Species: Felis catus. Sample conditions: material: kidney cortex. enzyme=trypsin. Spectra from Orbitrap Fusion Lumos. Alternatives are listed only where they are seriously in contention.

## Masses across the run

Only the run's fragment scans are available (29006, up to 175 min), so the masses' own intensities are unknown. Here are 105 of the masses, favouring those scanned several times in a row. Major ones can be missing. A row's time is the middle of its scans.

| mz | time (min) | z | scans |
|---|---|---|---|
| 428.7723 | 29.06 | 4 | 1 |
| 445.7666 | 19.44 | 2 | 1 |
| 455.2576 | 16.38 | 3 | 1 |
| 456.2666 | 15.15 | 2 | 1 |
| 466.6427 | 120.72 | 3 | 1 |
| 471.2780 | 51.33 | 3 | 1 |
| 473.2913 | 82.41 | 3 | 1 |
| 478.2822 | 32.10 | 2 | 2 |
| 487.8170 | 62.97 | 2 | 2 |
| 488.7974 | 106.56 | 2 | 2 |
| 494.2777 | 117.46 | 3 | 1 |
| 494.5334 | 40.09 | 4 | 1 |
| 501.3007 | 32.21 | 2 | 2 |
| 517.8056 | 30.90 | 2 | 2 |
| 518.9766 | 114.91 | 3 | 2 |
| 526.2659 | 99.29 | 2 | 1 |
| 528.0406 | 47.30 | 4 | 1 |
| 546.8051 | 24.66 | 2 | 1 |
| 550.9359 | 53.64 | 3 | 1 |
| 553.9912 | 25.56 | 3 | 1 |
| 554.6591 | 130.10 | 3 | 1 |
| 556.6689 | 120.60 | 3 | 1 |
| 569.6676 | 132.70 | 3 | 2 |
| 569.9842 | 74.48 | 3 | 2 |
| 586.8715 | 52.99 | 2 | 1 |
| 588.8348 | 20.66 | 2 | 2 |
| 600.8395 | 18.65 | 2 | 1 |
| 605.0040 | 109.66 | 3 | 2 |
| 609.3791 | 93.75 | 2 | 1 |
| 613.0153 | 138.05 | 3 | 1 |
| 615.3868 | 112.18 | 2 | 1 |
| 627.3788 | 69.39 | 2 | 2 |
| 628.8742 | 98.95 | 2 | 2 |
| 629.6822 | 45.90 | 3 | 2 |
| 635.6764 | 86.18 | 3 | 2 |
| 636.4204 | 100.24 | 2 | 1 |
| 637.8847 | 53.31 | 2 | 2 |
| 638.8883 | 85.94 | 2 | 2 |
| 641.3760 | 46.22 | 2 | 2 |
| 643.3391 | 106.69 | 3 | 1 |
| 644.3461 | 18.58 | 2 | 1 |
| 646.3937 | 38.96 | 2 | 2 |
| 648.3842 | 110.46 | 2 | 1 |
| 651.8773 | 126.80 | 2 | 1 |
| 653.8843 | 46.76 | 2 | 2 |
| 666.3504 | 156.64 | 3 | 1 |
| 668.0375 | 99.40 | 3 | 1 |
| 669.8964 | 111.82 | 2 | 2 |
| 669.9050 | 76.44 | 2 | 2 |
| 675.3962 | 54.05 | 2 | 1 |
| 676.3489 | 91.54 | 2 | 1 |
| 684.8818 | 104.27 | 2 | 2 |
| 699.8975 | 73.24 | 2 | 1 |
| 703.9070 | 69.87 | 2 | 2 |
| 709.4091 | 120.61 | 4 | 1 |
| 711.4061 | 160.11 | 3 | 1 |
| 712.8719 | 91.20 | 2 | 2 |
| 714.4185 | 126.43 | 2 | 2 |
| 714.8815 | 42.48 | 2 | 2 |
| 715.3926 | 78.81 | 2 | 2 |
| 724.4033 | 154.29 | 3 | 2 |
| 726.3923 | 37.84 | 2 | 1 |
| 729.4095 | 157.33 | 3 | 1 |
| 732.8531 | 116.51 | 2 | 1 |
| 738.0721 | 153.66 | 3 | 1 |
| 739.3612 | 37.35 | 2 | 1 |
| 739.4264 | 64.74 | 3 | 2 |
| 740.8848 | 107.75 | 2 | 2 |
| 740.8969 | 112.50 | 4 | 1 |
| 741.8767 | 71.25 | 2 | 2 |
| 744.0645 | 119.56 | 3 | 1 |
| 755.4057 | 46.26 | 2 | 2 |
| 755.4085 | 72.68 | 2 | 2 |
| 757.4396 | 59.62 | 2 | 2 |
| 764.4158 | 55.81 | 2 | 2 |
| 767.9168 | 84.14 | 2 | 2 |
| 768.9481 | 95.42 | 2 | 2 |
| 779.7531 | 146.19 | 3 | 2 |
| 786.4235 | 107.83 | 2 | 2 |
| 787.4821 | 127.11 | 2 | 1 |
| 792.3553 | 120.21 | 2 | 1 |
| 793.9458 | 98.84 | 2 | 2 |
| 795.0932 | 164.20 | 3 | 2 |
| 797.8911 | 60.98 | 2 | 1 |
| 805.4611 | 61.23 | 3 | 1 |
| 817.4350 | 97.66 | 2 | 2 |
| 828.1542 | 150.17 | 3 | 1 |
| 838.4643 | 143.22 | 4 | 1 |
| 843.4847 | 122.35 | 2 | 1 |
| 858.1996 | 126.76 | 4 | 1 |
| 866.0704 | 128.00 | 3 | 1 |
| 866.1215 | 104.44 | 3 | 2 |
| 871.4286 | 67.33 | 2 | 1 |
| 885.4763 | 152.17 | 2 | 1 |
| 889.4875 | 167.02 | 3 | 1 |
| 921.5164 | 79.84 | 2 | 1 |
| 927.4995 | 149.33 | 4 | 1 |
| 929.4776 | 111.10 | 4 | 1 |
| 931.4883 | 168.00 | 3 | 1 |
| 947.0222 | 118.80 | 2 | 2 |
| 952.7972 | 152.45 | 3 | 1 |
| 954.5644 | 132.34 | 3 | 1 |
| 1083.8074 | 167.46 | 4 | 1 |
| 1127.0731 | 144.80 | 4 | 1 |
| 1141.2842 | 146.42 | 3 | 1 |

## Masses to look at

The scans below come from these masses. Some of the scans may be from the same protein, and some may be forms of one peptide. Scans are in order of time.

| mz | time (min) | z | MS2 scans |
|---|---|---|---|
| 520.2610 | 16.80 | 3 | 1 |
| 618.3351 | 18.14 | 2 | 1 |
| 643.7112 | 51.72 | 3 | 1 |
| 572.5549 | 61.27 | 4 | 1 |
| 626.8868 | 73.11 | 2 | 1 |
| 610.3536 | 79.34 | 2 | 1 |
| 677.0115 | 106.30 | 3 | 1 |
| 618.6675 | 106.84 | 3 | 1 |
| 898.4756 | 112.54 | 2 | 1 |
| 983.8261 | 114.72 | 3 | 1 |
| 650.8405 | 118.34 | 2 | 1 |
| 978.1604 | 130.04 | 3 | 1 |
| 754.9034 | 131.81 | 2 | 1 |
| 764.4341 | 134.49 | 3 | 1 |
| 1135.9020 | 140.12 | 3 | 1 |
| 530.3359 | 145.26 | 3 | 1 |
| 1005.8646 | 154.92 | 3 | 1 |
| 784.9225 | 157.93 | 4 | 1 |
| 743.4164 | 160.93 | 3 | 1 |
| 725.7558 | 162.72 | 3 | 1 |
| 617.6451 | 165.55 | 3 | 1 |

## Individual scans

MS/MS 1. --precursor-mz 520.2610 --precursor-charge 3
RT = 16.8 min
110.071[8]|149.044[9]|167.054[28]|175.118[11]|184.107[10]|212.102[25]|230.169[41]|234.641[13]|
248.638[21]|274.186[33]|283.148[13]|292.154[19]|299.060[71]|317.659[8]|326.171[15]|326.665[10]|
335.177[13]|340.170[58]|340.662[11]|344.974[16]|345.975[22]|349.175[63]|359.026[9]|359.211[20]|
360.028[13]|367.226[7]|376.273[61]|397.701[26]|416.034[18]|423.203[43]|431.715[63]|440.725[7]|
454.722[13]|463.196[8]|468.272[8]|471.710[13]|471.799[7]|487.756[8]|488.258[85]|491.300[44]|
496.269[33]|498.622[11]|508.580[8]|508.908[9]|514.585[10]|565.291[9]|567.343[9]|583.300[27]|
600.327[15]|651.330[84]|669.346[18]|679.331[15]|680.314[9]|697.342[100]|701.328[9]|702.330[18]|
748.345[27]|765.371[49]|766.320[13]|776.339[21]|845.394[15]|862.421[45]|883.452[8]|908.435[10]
Leading candidate: (tmt)-EHSNPNC(cam)DK(tmt)
P(correct): 99%
Source protein: AAA+ ATPase domain-containing protein (DYNC1H1, A0ABI7XU61)
Peak identities: {"b4": 697.342, "y3": 651.330, "b4++": 349.175, "y5++": 431.715, "y1": 376.273, "b4-H2O++": 340.170, "y4": 765.371, "y5": 862.421, "y2": 491.300, "y5-NH3++": 423.203, "whole tag": 230.169, "b2": 496.269, "b3": 583.300, "y4-NH3": 748.345, "b5++": 397.701, "NP internal": 212.102, "b2++": 248.638, "b1": 359.211, "b3++": 292.154, "a4": 669.346, "y5-NH3": 845.394, "y3++": 326.171, "b4-H2O": 679.331, "b6++": 454.722, "b3-H2O++": 283.148, "b4-NH3++": 340.662, "precursor-NH3+++": 514.585, "b6": 908.435, "NP-CO internal": 184.107, "b3-H2O": 565.291, "b4-NH3": 680.314, "immonium H": 110.071, "y3-NH3++": 317.659, "a2": 468.272}

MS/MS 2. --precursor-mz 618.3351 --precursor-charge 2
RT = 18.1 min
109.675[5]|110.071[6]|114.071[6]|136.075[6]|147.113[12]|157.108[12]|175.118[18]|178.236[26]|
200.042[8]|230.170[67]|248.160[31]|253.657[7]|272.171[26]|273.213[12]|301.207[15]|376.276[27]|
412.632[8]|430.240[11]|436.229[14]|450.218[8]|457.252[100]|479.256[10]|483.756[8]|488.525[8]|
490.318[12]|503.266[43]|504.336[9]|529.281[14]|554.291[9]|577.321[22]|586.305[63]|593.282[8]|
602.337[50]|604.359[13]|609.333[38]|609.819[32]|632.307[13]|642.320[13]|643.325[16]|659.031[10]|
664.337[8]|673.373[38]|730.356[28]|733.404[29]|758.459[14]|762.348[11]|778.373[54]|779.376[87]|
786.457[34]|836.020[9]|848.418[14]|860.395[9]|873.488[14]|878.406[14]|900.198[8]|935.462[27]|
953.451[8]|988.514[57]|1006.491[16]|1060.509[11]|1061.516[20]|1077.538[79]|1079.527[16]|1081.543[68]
Leading candidate: (tmt)-ASDENNK(tmt)
P(correct): 99%
Source protein: Secreted phosphoprotein 1 (SPP1, A0ABI7YLQ3)
Peak identities: {"whole tag": 230.170, "b3": 503.266, "precursor-H2O++": 609.333, "precursor-NH3++": 609.819, "y4": 733.404, "y6": 935.462, "y1": 376.276, "b1": 301.207, "y3": 604.359, "b4": 632.307, "y2": 490.318, "a1": 273.213, "b6": 860.395}

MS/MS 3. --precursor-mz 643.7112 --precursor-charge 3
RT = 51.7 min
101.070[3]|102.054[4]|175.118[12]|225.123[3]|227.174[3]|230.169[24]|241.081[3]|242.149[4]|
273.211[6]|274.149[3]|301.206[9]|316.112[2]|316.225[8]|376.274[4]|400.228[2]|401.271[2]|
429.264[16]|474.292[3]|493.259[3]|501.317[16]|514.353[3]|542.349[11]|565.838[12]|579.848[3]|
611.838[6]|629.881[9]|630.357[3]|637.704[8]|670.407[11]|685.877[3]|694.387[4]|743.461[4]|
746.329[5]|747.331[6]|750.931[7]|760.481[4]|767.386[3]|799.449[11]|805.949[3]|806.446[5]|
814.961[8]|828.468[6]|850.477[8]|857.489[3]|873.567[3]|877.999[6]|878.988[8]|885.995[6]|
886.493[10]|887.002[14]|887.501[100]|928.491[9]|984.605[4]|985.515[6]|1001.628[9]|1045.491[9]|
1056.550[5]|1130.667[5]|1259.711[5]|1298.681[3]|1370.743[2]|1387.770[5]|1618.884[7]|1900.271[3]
Leading candidate: (tmt)-QALENRDRIVEK(tmt)
P(correct): 25%
Source protein: Steroid 21-hydroxylase (CYP21, Q2LA60), if the peptide is right
Peak identities: {"whole tag": 230.169, "b2": 429.264, "b3": 542.349, "y8++": 629.881, "precursor-H2O+++": 637.704, "y10++": 750.931, "b7": 1056.550, "y9": 1387.770, "y9++": 694.387, "immonium E": 102.054, "y1": 376.274, "y5": 873.567, "a3": 514.353, "immonium Q": 101.070, "y9-NH3++": 685.877, "y9-NH3": 1370.743, "a2": 401.271}

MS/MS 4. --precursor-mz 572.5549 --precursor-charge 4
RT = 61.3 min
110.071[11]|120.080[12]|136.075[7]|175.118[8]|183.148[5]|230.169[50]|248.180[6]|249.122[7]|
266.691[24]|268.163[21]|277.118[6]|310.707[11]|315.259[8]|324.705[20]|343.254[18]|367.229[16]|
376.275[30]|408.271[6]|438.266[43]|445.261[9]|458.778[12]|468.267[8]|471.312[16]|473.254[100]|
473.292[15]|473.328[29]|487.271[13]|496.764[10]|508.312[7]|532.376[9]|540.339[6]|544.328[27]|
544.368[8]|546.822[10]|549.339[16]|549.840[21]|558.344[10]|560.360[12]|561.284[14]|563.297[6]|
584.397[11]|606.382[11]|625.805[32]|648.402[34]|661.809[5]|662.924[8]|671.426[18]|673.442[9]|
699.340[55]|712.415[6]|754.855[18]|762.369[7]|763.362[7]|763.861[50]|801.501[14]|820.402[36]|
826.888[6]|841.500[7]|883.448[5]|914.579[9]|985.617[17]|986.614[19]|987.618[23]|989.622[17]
Leading candidate: (tmt)-HAPLIEFEEEESDK(tmt)R
P(correct): 99%
Source protein: Methylcrotonoyl-CoA carboxylase 1 (MCCC1, A0ABI7YYC7)
Peak identities: {"y9++": 699.340, "whole tag": 230.169, "y10++": 763.861, "b2": 438.266, "y11++": 820.402, "b4": 648.402, "y8++": 625.805, "y2++": 266.691, "b3++": 268.163, "b4++": 324.705, "y10-H2O++": 754.855, "b1": 367.229, "y7++": 561.284, "immonium F": 120.080, "immonium H": 110.071, "y6++": 496.764, "y2": 532.376, "y1": 175.118}

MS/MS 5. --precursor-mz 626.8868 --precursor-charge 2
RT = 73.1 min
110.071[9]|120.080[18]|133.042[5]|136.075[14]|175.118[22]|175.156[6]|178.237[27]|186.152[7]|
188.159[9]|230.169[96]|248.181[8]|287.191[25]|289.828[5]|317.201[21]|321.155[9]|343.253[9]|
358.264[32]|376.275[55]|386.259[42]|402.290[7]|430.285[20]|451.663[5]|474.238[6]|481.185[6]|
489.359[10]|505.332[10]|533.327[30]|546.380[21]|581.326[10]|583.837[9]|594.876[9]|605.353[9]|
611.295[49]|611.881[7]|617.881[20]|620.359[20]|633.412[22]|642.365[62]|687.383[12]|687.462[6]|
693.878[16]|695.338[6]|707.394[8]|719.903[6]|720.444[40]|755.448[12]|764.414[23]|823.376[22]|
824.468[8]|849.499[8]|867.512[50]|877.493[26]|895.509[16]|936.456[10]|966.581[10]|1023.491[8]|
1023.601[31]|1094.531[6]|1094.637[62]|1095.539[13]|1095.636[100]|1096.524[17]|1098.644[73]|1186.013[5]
Leading candidate: (tmt)-GVFSSGLK(tmt)
P(correct): 99%
Source protein: Succinate--CoA ligase [GDP-forming] subunit beta, mitochondrial (SUCLG2, A0ABI7W7C0)
Peak identities: {"whole tag": 230.169, "y1": 376.275, "y6": 867.512, "b2": 386.259, "y5": 720.444, "a2": 358.264, "b3": 533.327, "b7": 877.493, "b1": 287.191, "b6": 764.414, "y4": 633.412, "y3": 546.380, "b4": 620.359, "precursor-H2O++": 617.881, "immonium F": 120.080, "a3": 505.332, "y7": 966.581, "y2": 489.359, "b5": 707.394, "y6-H2O": 849.499}

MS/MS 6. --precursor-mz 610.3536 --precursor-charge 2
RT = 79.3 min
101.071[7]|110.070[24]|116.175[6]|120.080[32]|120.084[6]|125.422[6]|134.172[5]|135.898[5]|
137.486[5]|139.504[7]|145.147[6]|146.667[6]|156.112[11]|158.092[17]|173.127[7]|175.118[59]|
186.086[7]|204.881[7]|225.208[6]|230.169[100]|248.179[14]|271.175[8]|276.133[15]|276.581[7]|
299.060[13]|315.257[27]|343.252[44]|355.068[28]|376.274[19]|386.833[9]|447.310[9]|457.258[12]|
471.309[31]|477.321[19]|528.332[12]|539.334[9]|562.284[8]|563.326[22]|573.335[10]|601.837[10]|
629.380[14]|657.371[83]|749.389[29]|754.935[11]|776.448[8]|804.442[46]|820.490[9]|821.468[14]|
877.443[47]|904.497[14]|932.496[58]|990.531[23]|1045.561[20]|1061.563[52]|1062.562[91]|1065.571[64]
Leading candidate: (tmt)-LQGEFQLR
P(correct): 99%
Source protein: AAA+ ATPase domain-containing protein (DYNC1H1, A0ABI7XU61)
Peak identities: {"whole tag": 230.169, "b4": 657.371, "y1": 175.118, "b6": 932.496, "y7": 877.443, "b5": 804.442, "b1": 343.252, "immonium F": 120.080, "b2": 471.309, "y6": 749.389, "a1": 315.257, "y4": 563.326, "y1-NH3": 158.092, "FQ internal": 276.133, "a4": 629.380, "a6": 904.497, "b3": 528.332, "precursor-NH3++": 601.837, "y2-NH3": 271.175, "a5": 776.448, "immonium Q": 101.071, "QG internal": 186.086}

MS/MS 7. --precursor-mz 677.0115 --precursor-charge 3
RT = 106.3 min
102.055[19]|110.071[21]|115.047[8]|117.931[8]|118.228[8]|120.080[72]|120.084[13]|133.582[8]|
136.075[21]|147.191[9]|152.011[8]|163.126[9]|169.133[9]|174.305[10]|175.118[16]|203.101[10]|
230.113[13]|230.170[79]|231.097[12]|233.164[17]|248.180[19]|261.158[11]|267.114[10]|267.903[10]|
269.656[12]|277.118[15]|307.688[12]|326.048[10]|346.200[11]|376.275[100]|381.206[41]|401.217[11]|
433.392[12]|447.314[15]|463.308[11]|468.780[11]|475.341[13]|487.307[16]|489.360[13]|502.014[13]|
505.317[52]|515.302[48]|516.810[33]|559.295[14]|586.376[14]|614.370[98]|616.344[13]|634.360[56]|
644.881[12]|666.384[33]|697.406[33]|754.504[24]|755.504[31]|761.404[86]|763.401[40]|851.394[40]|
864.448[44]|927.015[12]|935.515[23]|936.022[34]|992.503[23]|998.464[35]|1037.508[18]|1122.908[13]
Leading candidate: (tmt)-GDIVM(ox)FEGATEEEK(tmt)
P(correct): 99%
Source protein: Carboxylesterase 5A (CES5A, Q8I034)
Peak identities: {"y1": 376.275, "b4": 614.370, "b5": 761.404, "whole tag": 230.170, "immonium F": 120.080, "y3": 634.360, "y2": 505.317, "b3": 515.302, "y5": 864.448, "y4": 763.401, "b5-CH4SO": 697.406, "y7": 992.503, "immonium E": 102.055, "b7": 1037.508, "a3": 487.307, "FE internal": 277.118, "a4": 586.376, "GAT internal": 230.113, "y3-H2O": 616.344, "TE internal": 231.097, "TE-CO internal": 203.101}

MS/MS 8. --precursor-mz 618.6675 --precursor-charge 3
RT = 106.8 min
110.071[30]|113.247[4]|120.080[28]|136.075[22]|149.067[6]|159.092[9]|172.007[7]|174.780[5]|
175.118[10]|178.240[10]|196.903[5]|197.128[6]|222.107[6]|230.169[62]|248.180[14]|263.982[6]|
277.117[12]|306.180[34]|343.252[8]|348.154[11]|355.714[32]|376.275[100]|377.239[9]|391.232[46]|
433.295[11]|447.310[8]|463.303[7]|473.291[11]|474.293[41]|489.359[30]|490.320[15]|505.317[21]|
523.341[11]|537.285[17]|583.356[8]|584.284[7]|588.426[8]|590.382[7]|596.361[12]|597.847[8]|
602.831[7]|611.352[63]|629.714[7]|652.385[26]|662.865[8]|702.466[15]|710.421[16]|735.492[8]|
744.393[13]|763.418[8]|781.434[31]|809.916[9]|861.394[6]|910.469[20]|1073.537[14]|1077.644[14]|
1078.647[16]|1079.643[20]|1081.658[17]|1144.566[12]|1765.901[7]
Leading candidate: (tmt)-LMHVAYEEFEK(tmt)
P(correct): 99%
Source protein: AAA+ ATPase domain-containing protein (DYNC1H1, A0ABI7XU61)
Peak identities: {"y1": 376.275, "b3": 611.352, "whole tag": 230.169, "b5++": 391.232, "b2": 474.293, "b3++": 306.180, "b4++": 355.714, "y4": 781.434, "immonium H": 110.071, "immonium F": 120.080, "y3": 652.385, "immonium Y": 136.075, "y2": 505.317, "y5": 910.469, "b7++": 537.285, "b4": 710.421, "y6": 1073.537, "EF internal": 277.117, "y7": 1144.566, "a3": 583.356, "b1": 343.252, "y4-H2O": 763.418}

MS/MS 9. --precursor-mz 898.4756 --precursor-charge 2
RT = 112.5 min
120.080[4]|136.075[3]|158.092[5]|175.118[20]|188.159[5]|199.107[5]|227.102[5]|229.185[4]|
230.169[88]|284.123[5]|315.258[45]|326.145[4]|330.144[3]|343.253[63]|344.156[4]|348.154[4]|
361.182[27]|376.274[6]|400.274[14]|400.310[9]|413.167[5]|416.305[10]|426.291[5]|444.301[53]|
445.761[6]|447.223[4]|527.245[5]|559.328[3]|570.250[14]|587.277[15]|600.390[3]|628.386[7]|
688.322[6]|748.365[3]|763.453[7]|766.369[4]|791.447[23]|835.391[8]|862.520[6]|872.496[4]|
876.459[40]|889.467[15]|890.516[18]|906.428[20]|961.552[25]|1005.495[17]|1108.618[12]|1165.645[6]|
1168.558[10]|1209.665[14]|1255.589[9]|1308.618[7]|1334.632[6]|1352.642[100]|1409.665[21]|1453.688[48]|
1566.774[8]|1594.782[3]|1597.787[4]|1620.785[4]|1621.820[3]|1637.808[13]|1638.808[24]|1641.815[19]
Leading candidate: (tmt)-ITPSYVAFTPEGER
P(correct): 99%
Source protein: 78 kDa glucose-regulated protein (HSPA5, A0ABI7ZXH2)
Peak identities: {"y12": 1352.642, "whole tag": 230.169, "b1": 343.253, "b2": 444.301, "y13": 1453.688, "a1": 315.258, "y3": 361.182, "b7": 961.552, "b5": 791.447, "y1": 175.118, "y8": 906.428, "b6": 890.516, "y9": 1005.495, "y5": 587.277, "precursor-H2O++": 889.467, "y5-NH3": 570.250, "b9": 1209.665, "b8": 1108.618, "a2": 416.305, "y10": 1168.558, "y11": 1255.589, "y7": 835.391, "b4": 628.386, "a5": 763.453, "a6": 862.520, "y6": 688.322, "y12-H2O": 1334.632, "PEGE internal": 413.167, "b2-H2O": 426.291, "PE internal": 227.102, "TP internal": 199.107, "PEG internal": 284.123, "y1-NH3": 158.092, "immonium F": 120.080, "y3-NH3": 344.156, "PSYV internal": 447.223, "PSY internal": 348.154, "b13": 1621.820, "PSY-H2O internal": 330.144, "immonium Y": 136.075, "a4": 600.390}

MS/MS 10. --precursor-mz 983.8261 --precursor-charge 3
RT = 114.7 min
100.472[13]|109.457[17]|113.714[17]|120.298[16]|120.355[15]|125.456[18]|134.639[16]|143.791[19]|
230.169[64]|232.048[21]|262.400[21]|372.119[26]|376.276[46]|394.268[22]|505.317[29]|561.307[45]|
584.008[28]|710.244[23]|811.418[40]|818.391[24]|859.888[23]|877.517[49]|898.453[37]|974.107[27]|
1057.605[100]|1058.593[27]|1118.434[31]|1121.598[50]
Leading candidate: (tmt)-YLSSMSSDGTQEGAIAPM(ox)TGTIEK(tmt) isolated at M+1
P(correct): 90%
Source protein: Methylcrotonoyl-CoA carboxylase 1 (MCCC1, A0ABI7YYC7)
Peak identities: {"y8-CH4SO": 1057.605, "whole tag": 230.169, "y8": 1121.598, "y6": 877.517, "y1": 376.276, "y8++": 561.307, "b5": 811.418, "b6": 898.453, "y2": 505.317}

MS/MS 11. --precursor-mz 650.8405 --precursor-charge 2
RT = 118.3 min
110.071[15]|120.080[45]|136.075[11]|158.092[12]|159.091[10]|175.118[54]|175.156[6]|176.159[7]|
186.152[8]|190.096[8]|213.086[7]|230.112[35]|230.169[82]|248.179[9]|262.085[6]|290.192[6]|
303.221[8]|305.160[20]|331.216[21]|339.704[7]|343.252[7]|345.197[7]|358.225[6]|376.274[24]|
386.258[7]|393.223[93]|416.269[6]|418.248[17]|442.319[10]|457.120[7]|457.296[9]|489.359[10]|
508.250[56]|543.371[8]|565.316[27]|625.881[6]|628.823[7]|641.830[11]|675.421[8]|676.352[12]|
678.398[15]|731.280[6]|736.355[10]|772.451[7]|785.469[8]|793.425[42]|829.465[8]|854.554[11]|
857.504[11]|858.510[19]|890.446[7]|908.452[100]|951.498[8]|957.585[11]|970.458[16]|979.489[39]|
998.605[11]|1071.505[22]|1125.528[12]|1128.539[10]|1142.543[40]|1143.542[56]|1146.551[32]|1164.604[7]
Leading candidate: (tmt)-TSFLDDAFR
P(correct): 99%
Source protein: AAA+ ATPase domain-containing protein (DYNC1H1, A0ABI7XU61)
Peak identities: {"b6": 908.452, "y3": 393.223, "whole tag": 230.169, "y4": 508.250, "y1": 175.118, "immonium F": 120.080, "b5": 793.425, "b7": 979.489, "b3": 565.316, "b1": 331.216, "y2-NH3": 305.160, "b2": 418.248, "y8": 970.458, "b4": 678.398, "y1-NH3": 158.092, "precursor-H2O++": 641.830, "y6": 736.355, "a1": 303.221, "a7": 951.498, "b6-H2O": 890.446}

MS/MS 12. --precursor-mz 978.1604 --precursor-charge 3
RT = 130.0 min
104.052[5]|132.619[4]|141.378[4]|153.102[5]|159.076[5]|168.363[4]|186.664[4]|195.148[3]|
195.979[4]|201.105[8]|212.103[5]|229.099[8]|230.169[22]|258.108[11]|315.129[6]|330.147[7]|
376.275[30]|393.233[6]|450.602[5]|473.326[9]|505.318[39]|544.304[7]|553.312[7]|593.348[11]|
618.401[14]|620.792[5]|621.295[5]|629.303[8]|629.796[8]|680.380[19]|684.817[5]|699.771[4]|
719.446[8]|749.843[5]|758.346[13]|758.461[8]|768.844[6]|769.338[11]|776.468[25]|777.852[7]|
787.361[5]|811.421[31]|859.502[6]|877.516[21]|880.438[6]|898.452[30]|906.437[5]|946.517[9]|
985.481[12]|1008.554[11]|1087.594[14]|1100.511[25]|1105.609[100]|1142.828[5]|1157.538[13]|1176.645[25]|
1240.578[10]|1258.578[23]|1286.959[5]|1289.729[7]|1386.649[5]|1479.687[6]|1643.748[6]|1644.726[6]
Leading candidate: (tmt)-YLSSMSSDGTQEGAIAPMTGTIEK(tmt)
P(correct): 99%
Source protein: Methylcrotonoyl-CoA carboxylase 1 (MCCC1, A0ABI7YYC7)
Peak identities: {"y8": 1105.609, "y2": 505.318, "b5": 811.421, "y1": 376.275, "b6": 898.452, "y9": 1176.645, "b8": 1100.511, "y5": 776.468, "b10": 1258.578, "whole tag": 230.169, "y6": 877.516, "b4": 680.380, "y8-H2O": 1087.594, "y3": 618.401, "b9": 1157.538, "b7": 985.481, "b3": 593.348, "QE internal": 258.108, "y7": 1008.554, "b10-H2O": 1240.578, "y5-H2O": 758.461, "PM internal": 229.099, "y4": 719.446, "PM-CO internal": 201.105, "y8++": 553.312, "y10": 1289.729, "y8-H2O++": 544.304, "PMT internal": 330.147, "b14": 1643.748, "b6-H2O": 880.438, "QEG internal": 315.129, "y6-H2O": 859.502, "b1": 393.233, "b11": 1386.649, "GT internal": 159.076, "immonium M": 104.052}

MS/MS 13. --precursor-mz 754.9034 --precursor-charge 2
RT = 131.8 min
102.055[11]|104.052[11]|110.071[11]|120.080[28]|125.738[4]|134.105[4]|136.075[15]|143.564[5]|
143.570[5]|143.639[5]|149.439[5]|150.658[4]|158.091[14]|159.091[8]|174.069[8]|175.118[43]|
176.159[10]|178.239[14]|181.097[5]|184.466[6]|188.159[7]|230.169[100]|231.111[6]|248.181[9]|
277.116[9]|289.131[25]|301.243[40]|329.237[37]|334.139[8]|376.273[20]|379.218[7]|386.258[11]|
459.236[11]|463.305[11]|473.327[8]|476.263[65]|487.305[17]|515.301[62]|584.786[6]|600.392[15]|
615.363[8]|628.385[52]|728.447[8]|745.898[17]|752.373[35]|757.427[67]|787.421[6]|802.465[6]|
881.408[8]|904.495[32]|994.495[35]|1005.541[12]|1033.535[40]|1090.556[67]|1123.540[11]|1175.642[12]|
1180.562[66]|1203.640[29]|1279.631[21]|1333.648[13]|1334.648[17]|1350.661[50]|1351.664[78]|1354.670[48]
Leading candidate: (tmt)-VGEIEFEGLMR
P(correct): 99%
Source protein: Class II aldolase/adducin N-terminal domain-containing protein (ADD3, A0ABI7W1Y8)
Peak identities: {"whole tag": 230.169, "b5": 757.427, "b8": 1090.556, "y10": 1180.562, "y4": 476.263, "b3": 515.301, "b4": 628.385, "y1": 175.118, "a1": 301.243, "b7": 1033.535, "b1": 329.237, "y6": 752.373, "y8": 994.495, "b6": 904.495, "b9": 1203.640, "immonium F": 120.080, "y2-NH3": 289.131, "a3": 487.305, "precursor-H2O++": 745.898, "a4": 600.392, "y1-NH3": 158.091, "a7": 1005.541, "a9": 1175.642, "immonium M": 104.052, "immonium E": 102.055, "b2": 386.258, "y9": 1123.540, "y4-NH3": 459.236, "EF internal": 277.116, "y7": 881.408, "FEG internal": 334.139}

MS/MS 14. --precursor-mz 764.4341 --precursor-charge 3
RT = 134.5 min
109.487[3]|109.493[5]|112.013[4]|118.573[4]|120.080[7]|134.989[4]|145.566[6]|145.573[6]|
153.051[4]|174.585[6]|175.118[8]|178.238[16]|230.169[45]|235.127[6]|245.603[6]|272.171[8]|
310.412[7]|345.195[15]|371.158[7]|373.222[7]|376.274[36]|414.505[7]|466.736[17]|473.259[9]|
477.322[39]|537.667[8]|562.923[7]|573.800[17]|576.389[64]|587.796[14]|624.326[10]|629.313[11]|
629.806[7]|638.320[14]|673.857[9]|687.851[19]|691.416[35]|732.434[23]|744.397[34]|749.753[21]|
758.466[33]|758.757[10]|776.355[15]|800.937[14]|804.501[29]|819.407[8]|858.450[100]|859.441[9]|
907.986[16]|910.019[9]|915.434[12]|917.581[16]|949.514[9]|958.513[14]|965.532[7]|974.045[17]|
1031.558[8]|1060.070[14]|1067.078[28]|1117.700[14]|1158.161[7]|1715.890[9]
Leading candidate: (tmt)-DQTSDRLETVILDVTK(tmt)
P(correct): 99%
Source protein: Hydroxysteroid 17-beta dehydrogenase 6 (HSD17B6, A0ABI7X751)
Peak identities: {"b13++": 858.450, "y3": 576.389, "whole tag": 230.169, "y2": 477.322, "y1": 376.274, "y4": 691.416, "b11++": 744.397, "y11++": 758.466, "y5": 804.501, "b10++": 687.851, "b6++": 466.736, "y15++": 974.045, "b14++": 907.986, "y6": 917.581, "b1": 345.195, "b5": 776.355, "b12++": 800.937, "b15++": 958.513, "b8++": 587.796, "b9++": 638.320, "y8": 1117.700, "b6-NH3": 915.434, "b9-H2O++": 629.313, "precursor-NH3+++": 758.757, "b13": 1715.890, "b2": 473.259, "y14++": 910.019, "y15-NH3++": 965.532, "b9-NH3++": 629.806}

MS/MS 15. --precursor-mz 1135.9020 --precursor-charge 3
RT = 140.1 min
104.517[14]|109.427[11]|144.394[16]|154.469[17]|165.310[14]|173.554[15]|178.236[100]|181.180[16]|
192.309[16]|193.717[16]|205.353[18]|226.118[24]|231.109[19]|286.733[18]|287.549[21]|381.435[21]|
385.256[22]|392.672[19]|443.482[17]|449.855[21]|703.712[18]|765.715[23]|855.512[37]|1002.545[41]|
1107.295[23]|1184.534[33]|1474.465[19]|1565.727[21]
Leading candidate: (tmt)-IQDVGLM(ox)PMGGTVPGAAPAAAAPEEAEEDIPR
P(correct): 60%
Source protein: Large ribosomal subunit protein bL12 oligomerization domain-containing protein (MRPL12, A0ABI7ZN58), if the peptide is right
Peak identities: {"b7": 1002.545, "b6": 855.512, "y10": 1184.534, "PGA internal": 226.118, "y3": 385.256, "y15": 1565.727}

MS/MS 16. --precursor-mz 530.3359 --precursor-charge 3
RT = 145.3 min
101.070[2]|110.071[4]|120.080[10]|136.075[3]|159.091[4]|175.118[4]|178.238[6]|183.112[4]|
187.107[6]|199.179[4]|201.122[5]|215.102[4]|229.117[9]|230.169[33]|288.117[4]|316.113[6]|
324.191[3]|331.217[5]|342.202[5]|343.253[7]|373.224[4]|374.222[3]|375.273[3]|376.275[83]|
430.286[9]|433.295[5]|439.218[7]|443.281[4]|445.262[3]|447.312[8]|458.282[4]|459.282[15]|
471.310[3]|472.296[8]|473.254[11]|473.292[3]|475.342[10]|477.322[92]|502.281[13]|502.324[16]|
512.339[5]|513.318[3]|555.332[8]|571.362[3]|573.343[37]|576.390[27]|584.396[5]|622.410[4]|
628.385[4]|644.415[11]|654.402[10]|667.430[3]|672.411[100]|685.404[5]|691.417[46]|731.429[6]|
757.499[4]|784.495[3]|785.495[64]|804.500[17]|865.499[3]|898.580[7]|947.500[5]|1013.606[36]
Relative to scan 14, the neutral mass is about 702.29 Da lighter. Recurring here: that scan's y1, y2, y3, y4 and y5. Moved by the same mass: scan 14's b13 to 1013.606 (b7 here).
Leading candidate: (tmt)-LETVILDVTK(tmt)
P(correct): 99%
Source protein: Hydroxysteroid 17-beta dehydrogenase 6 (HSD17B6, A0ABI7X751)
Peak identities: {"b4": 672.411, "y2": 477.322, "y1": 376.275, "b5": 785.495, "y4": 691.417, "b3": 573.343, "b7": 1013.606, "whole tag": 230.169, "y3": 576.390, "y5": 804.500, "a4": 644.415, "b4-H2O": 654.402, "LD internal": 229.117, "b2": 472.296, "b3-H2O": 555.332, "b1": 343.253, "b6": 898.580, "DV-CO internal": 187.107, "TV internal": 201.122, "ILD internal": 342.202, "TV-H2O internal": 183.112, "a5": 757.499, "DV internal": 215.102}

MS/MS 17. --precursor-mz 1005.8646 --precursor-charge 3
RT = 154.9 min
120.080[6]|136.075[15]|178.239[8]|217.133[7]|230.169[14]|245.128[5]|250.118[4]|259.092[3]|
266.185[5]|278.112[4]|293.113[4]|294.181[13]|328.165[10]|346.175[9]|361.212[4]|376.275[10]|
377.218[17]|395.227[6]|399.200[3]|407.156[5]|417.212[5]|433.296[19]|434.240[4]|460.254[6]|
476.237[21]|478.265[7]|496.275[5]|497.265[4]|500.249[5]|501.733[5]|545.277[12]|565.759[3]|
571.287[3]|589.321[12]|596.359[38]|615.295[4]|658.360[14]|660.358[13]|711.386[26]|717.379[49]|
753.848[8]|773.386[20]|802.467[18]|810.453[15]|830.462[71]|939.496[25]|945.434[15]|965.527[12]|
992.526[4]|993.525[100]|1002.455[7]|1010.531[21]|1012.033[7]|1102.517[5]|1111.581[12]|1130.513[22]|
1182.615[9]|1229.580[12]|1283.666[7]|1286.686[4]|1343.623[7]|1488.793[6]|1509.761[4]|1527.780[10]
Leading candidate: (tmt)-MDIAGIYPPVTTPFTATAEVDYGK(tmt)
P(correct): 99%
Source protein: 4-hydroxy-2-oxoglutarate aldolase 1 (HOGA1, A0ABI7Y8B5)
Peak identities: {"b7": 993.525, "b6": 830.462, "b5": 717.379, "y3": 596.359, "y4": 711.386, "y6": 939.496, "y7": 1010.531, "b2": 476.237, "y2": 433.296, "a6": 802.467, "y5": 810.453, "immonium Y": 136.075, "whole tag": 230.169, "b4": 660.358, "PPV internal": 294.181, "b3": 589.321, "y8": 1111.581, "a7": 965.527, "TPF-H2O internal": 328.165, "y12": 1527.780, "y1": 376.275, "TPF internal": 346.175, "y9": 1182.615, "y17++": 1012.033, "PF-CO internal": 217.133, "y10": 1283.666, "PPVT internal": 395.227, "immonium F": 120.080, "b12": 1488.793, "PPVTT internal": 496.275, "PF internal": 245.128, "PFTA internal": 417.212, "y7-H2O": 992.526, "b1": 361.212}

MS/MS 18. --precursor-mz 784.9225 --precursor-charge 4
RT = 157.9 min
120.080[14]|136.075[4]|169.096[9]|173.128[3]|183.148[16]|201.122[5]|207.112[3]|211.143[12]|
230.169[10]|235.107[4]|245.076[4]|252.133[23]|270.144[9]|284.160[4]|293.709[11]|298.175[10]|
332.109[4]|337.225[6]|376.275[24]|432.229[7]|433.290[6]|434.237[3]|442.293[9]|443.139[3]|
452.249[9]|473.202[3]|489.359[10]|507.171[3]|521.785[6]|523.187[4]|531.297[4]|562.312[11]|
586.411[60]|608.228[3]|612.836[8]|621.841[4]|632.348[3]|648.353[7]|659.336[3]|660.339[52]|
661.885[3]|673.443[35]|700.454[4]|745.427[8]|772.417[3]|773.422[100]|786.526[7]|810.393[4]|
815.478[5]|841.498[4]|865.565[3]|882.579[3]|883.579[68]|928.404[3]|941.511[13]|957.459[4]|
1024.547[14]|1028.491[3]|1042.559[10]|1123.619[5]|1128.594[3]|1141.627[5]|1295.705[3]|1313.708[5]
Leading candidate: (tmt)-SDVEIPATVTAFSFEDDTVPLSPLK(tmt)
P(correct): 99%
Source protein: Class II aldolase/adducin N-terminal domain-containing protein (ADD3, A0ABI7W1Y8)
Peak identities: {"b5": 773.422, "y6": 883.579, "y3": 586.411, "b4": 660.339, "y4": 673.443, "y1": 376.275, "PAT-H2O internal": 252.133, "IP-CO internal": 183.148, "immonium F": 120.080, "b8-H2O": 1024.547, "b7": 941.511, "IP internal": 211.143, "y3++": 293.709, "b8": 1042.559, "y2": 489.359, "whole tag": 230.169, "TVP internal": 298.175, "PA internal": 169.096, "y6++": 442.293, "PAT internal": 270.144, "a5": 745.427, "b2": 432.229, "y5": 786.526, "y4++": 337.225, "y6-H2O++": 433.290, "b11": 1313.708, "b9": 1141.627, "b9-H2O": 1123.619, "TV internal": 201.122, "FS internal": 235.107, "ED internal": 245.076, "DDT internal": 332.109, "b3": 531.297, "FS-CO internal": 207.112, "a4": 632.348, "y6-H2O": 865.565, "TV-CO internal": 173.128, "b11-H2O": 1295.705, "FEDD internal": 507.171}

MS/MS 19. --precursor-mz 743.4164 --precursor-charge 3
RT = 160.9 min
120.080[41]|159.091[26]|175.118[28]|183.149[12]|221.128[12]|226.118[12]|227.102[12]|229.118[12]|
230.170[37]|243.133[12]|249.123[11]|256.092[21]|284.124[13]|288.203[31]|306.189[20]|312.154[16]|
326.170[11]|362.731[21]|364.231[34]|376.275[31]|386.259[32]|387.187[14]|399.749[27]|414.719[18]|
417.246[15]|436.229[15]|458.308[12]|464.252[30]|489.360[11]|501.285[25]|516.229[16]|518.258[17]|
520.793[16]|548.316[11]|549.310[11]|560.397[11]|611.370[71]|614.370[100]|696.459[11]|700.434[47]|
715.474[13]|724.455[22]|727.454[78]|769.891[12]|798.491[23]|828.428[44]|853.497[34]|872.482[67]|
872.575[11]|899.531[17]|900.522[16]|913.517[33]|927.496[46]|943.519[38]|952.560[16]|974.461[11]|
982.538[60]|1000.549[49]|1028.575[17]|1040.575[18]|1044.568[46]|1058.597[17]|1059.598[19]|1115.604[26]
Leading candidate: (tmt)-GVPQIEVTFEIDVNGILR
P(correct): 90%
Source protein: 78 kDa glucose-regulated protein (HSPA5, A0ABI7ZXH2)
Peak identities: {"b4": 611.370, "immonium F": 120.080, "whole tag": 230.170, "b6": 853.497, "b2": 386.259, "y2": 288.203, "y1": 175.118, "b5": 724.455, "y9": 1028.575, "y8": 899.531, "b7": 952.560, "y4": 458.308, "a5": 696.459}
Likely co-fragmented peptide: (tmt)-AAELIANSLATAGDGLIELR (3+), giving y3 417.246, b3 501.285, b4 614.370, y6 700.434, b5 727.454, b6 798.491, y8 872.482, y9 943.519, y10 1044.568, y11 1115.604

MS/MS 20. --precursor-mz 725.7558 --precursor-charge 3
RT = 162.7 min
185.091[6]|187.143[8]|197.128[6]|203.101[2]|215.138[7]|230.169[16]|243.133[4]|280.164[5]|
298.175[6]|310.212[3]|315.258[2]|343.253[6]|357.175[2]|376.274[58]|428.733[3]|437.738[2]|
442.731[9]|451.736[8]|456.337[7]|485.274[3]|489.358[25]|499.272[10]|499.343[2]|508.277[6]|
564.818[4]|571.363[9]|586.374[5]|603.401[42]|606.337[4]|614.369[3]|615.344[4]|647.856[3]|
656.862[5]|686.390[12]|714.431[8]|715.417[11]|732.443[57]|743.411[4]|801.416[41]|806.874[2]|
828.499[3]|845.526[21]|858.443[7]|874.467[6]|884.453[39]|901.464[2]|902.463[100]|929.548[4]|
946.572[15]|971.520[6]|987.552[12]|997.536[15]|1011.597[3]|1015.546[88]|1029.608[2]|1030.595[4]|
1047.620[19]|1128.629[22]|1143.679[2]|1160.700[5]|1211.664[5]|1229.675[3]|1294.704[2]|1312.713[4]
Leading candidate: (tmt)-ILDDDTIITTLENLK(tmt)
P(correct): 99%
Source protein: AAA+ ATPase domain-containing protein (DYNC1H1, A0ABI7XU61)
Peak identities: {"b6": 902.463, "b7": 1015.546, "y1": 376.274, "y4": 732.443, "y3": 603.401, "b5": 801.416, "b6-H2O": 884.453, "y2": 489.358, "b8": 1128.629, "y5": 845.526, "y7": 1047.620, "whole tag": 230.169, "b7-H2O": 997.536, "y6": 946.572, "b4": 686.390, "a7": 987.552, "y4-NH3": 715.417, "b3": 571.363, "TI-CO internal": 187.143, "y4-H2O": 714.431, "TI internal": 215.138, "b2": 456.337, "TT-H2O internal": 185.091, "b1": 343.253, "TI-H2O internal": 197.128, "a6": 874.467, "y8": 1160.700, "b9-H2O": 1211.664, "y3-NH3": 586.374, "b10-H2O": 1312.713, "y7-NH3": 1030.595, "LE internal": 243.133, "y6-NH3": 929.548, "b9": 1229.675, "y5-NH3": 828.499, "y8-NH3": 1143.679, "y7-H2O": 1029.608, "a1": 315.258, "LEN internal": 357.175, "TT internal": 203.101}

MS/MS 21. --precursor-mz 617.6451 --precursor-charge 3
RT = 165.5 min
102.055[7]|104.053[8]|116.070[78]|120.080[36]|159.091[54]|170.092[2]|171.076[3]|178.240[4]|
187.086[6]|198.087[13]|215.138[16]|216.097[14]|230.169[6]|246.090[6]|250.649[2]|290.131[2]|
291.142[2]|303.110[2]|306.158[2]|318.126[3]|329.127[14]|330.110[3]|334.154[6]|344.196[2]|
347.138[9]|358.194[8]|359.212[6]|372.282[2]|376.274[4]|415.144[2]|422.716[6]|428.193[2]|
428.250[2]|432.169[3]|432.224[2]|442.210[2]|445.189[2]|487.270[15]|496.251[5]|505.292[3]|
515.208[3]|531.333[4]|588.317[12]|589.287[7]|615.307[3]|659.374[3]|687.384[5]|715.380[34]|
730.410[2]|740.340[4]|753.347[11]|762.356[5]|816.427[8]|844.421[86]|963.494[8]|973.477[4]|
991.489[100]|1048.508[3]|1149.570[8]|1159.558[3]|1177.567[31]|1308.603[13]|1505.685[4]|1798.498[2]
Leading candidate: (tmt)-EQEVEFWMNTIVP
P(correct): 99%
Source protein: Carboxylesterase 5A (CES5A, Q8I034)
Peak identities: {"b6": 991.489, "b5": 844.421, "y1": 116.070, "immonium W": 159.091, "immonium F": 120.080, "b4": 715.380, "b7": 1177.567, "y2": 215.138, "b2": 487.270, "MNT-H2O internal": 329.127, "NT internal": 216.097, "NT-H2O internal": 198.087, "b8": 1308.603, "a3": 588.317, "MNT internal": 347.138, "a7": 1149.570, "a5": 816.427, "a6": 963.494, "immonium M": 104.053, "immonium E": 102.055, "b1": 359.212, "whole tag": 230.169, "FW internal": 334.154, "MN internal": 246.090, "a4": 687.384, "b6-H2O": 973.477, "b10-H2O": 1505.685, "WMN internal": 432.169, "WM internal": 318.126, "b7-H2O": 1159.558, "NTIV internal": 428.250, "FW-CO internal": 306.158, "WM-CO internal": 290.131}

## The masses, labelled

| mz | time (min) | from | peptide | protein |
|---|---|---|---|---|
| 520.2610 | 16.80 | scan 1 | (tmt)-EHSNPNC(cam)DK(tmt) | DYNC1H1 |
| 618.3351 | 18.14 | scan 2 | (tmt)-ASDENNK(tmt) | SPP1 |
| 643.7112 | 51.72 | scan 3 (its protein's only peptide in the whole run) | (tmt)-QALENRDRIVEK(tmt) (only a guess) | CYP21, if the peptide is right (rests on one peptide) |
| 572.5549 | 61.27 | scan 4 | (tmt)-HAPLIEFEEEESDK(tmt)R | MCCC1 |
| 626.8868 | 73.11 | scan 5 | (tmt)-GVFSSGLK(tmt) | SUCLG2 |
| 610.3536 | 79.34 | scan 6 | (tmt)-LQGEFQLR | DYNC1H1 |
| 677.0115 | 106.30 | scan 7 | (tmt)-GDIVM(ox)FEGATEEEK(tmt) | CES5A |
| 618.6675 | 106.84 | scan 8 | (tmt)-LMHVAYEEFEK(tmt) | DYNC1H1 |
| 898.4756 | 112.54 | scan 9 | (tmt)-ITPSYVAFTPEGER | HSPA5 |
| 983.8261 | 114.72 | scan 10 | (tmt)-YLSSMSSDGTQEGAIAPM(ox)TGTIEK(tmt) isolated at M+1 | MCCC1 |
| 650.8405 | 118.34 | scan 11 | (tmt)-TSFLDDAFR | DYNC1H1 |
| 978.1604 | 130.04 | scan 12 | (tmt)-YLSSMSSDGTQEGAIAPMTGTIEK(tmt) | MCCC1 |
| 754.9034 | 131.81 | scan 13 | (tmt)-VGEIEFEGLMR | ADD3 |
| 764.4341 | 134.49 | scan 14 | (tmt)-DQTSDRLETVILDVTK(tmt) | HSD17B6 |
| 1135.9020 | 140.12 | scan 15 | (tmt)-IQDVGLM(ox)PMGGTVPGAAPAAAAPEEAEEDIPR (uncertain) | MRPL12, if the peptide is right |
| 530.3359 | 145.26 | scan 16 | (tmt)-LETVILDVTK(tmt) | HSD17B6 |
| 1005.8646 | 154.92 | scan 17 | (tmt)-MDIAGIYPPVTTPFTATAEVDYGK(tmt) | HOGA1 |
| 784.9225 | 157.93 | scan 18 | (tmt)-SDVEIPATVTAFSFEDDTVPLSPLK(tmt) | ADD3 |
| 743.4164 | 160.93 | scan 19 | (tmt)-GVPQIEVTFEIDVNGILR | HSPA5 |
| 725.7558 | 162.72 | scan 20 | (tmt)-ILDDDTIITTLENLK(tmt) | DYNC1H1 |
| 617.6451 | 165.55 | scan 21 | (tmt)-EQEVEFWMNTIVP | CES5A |

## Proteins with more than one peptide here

- Scans 1, 6, 8, 11 and 20: 5 peptides of AAA+ ATPase domain-containing protein (DYNC1H1, A0ABI7XU61). These scans cover residues 401-411, 1984-1992, 3612-3620, 3734-3741 and 3760-3774 of its 4447 residues.
- Scans 4, 10 and 12: 2 peptides of Methylcrotonoyl-CoA carboxylase 1 (MCCC1, A0ABI7YYC7). These scans cover residues 636-659 and 708-722 of its 725 residues.
- Scans 7 and 21: 2 peptides of Carboxylesterase 5A (CES5A, Q8I034). These scans cover residues 469-482 and 533-545 of its 545 residues.
- Scans 9 and 19: 2 peptides of 78 kDa glucose-regulated protein (HSPA5, A0ABI7ZXH2). These scans cover residues 61-74 and 493-510 of its 654 residues.
- Scans 13 and 18: 2 peptides of Class II aldolase/adducin N-terminal domain-containing protein (ADD3, A0ABI7W1Y8). These scans cover residues 366-376 and 402-426 of its 674 residues.
- Scans 14 and 16: 2 peptides of Hydroxysteroid 17-beta dehydrogenase 6 (HSD17B6, A0ABI7X751). These scans cover residues 101-116 of its 347 residues.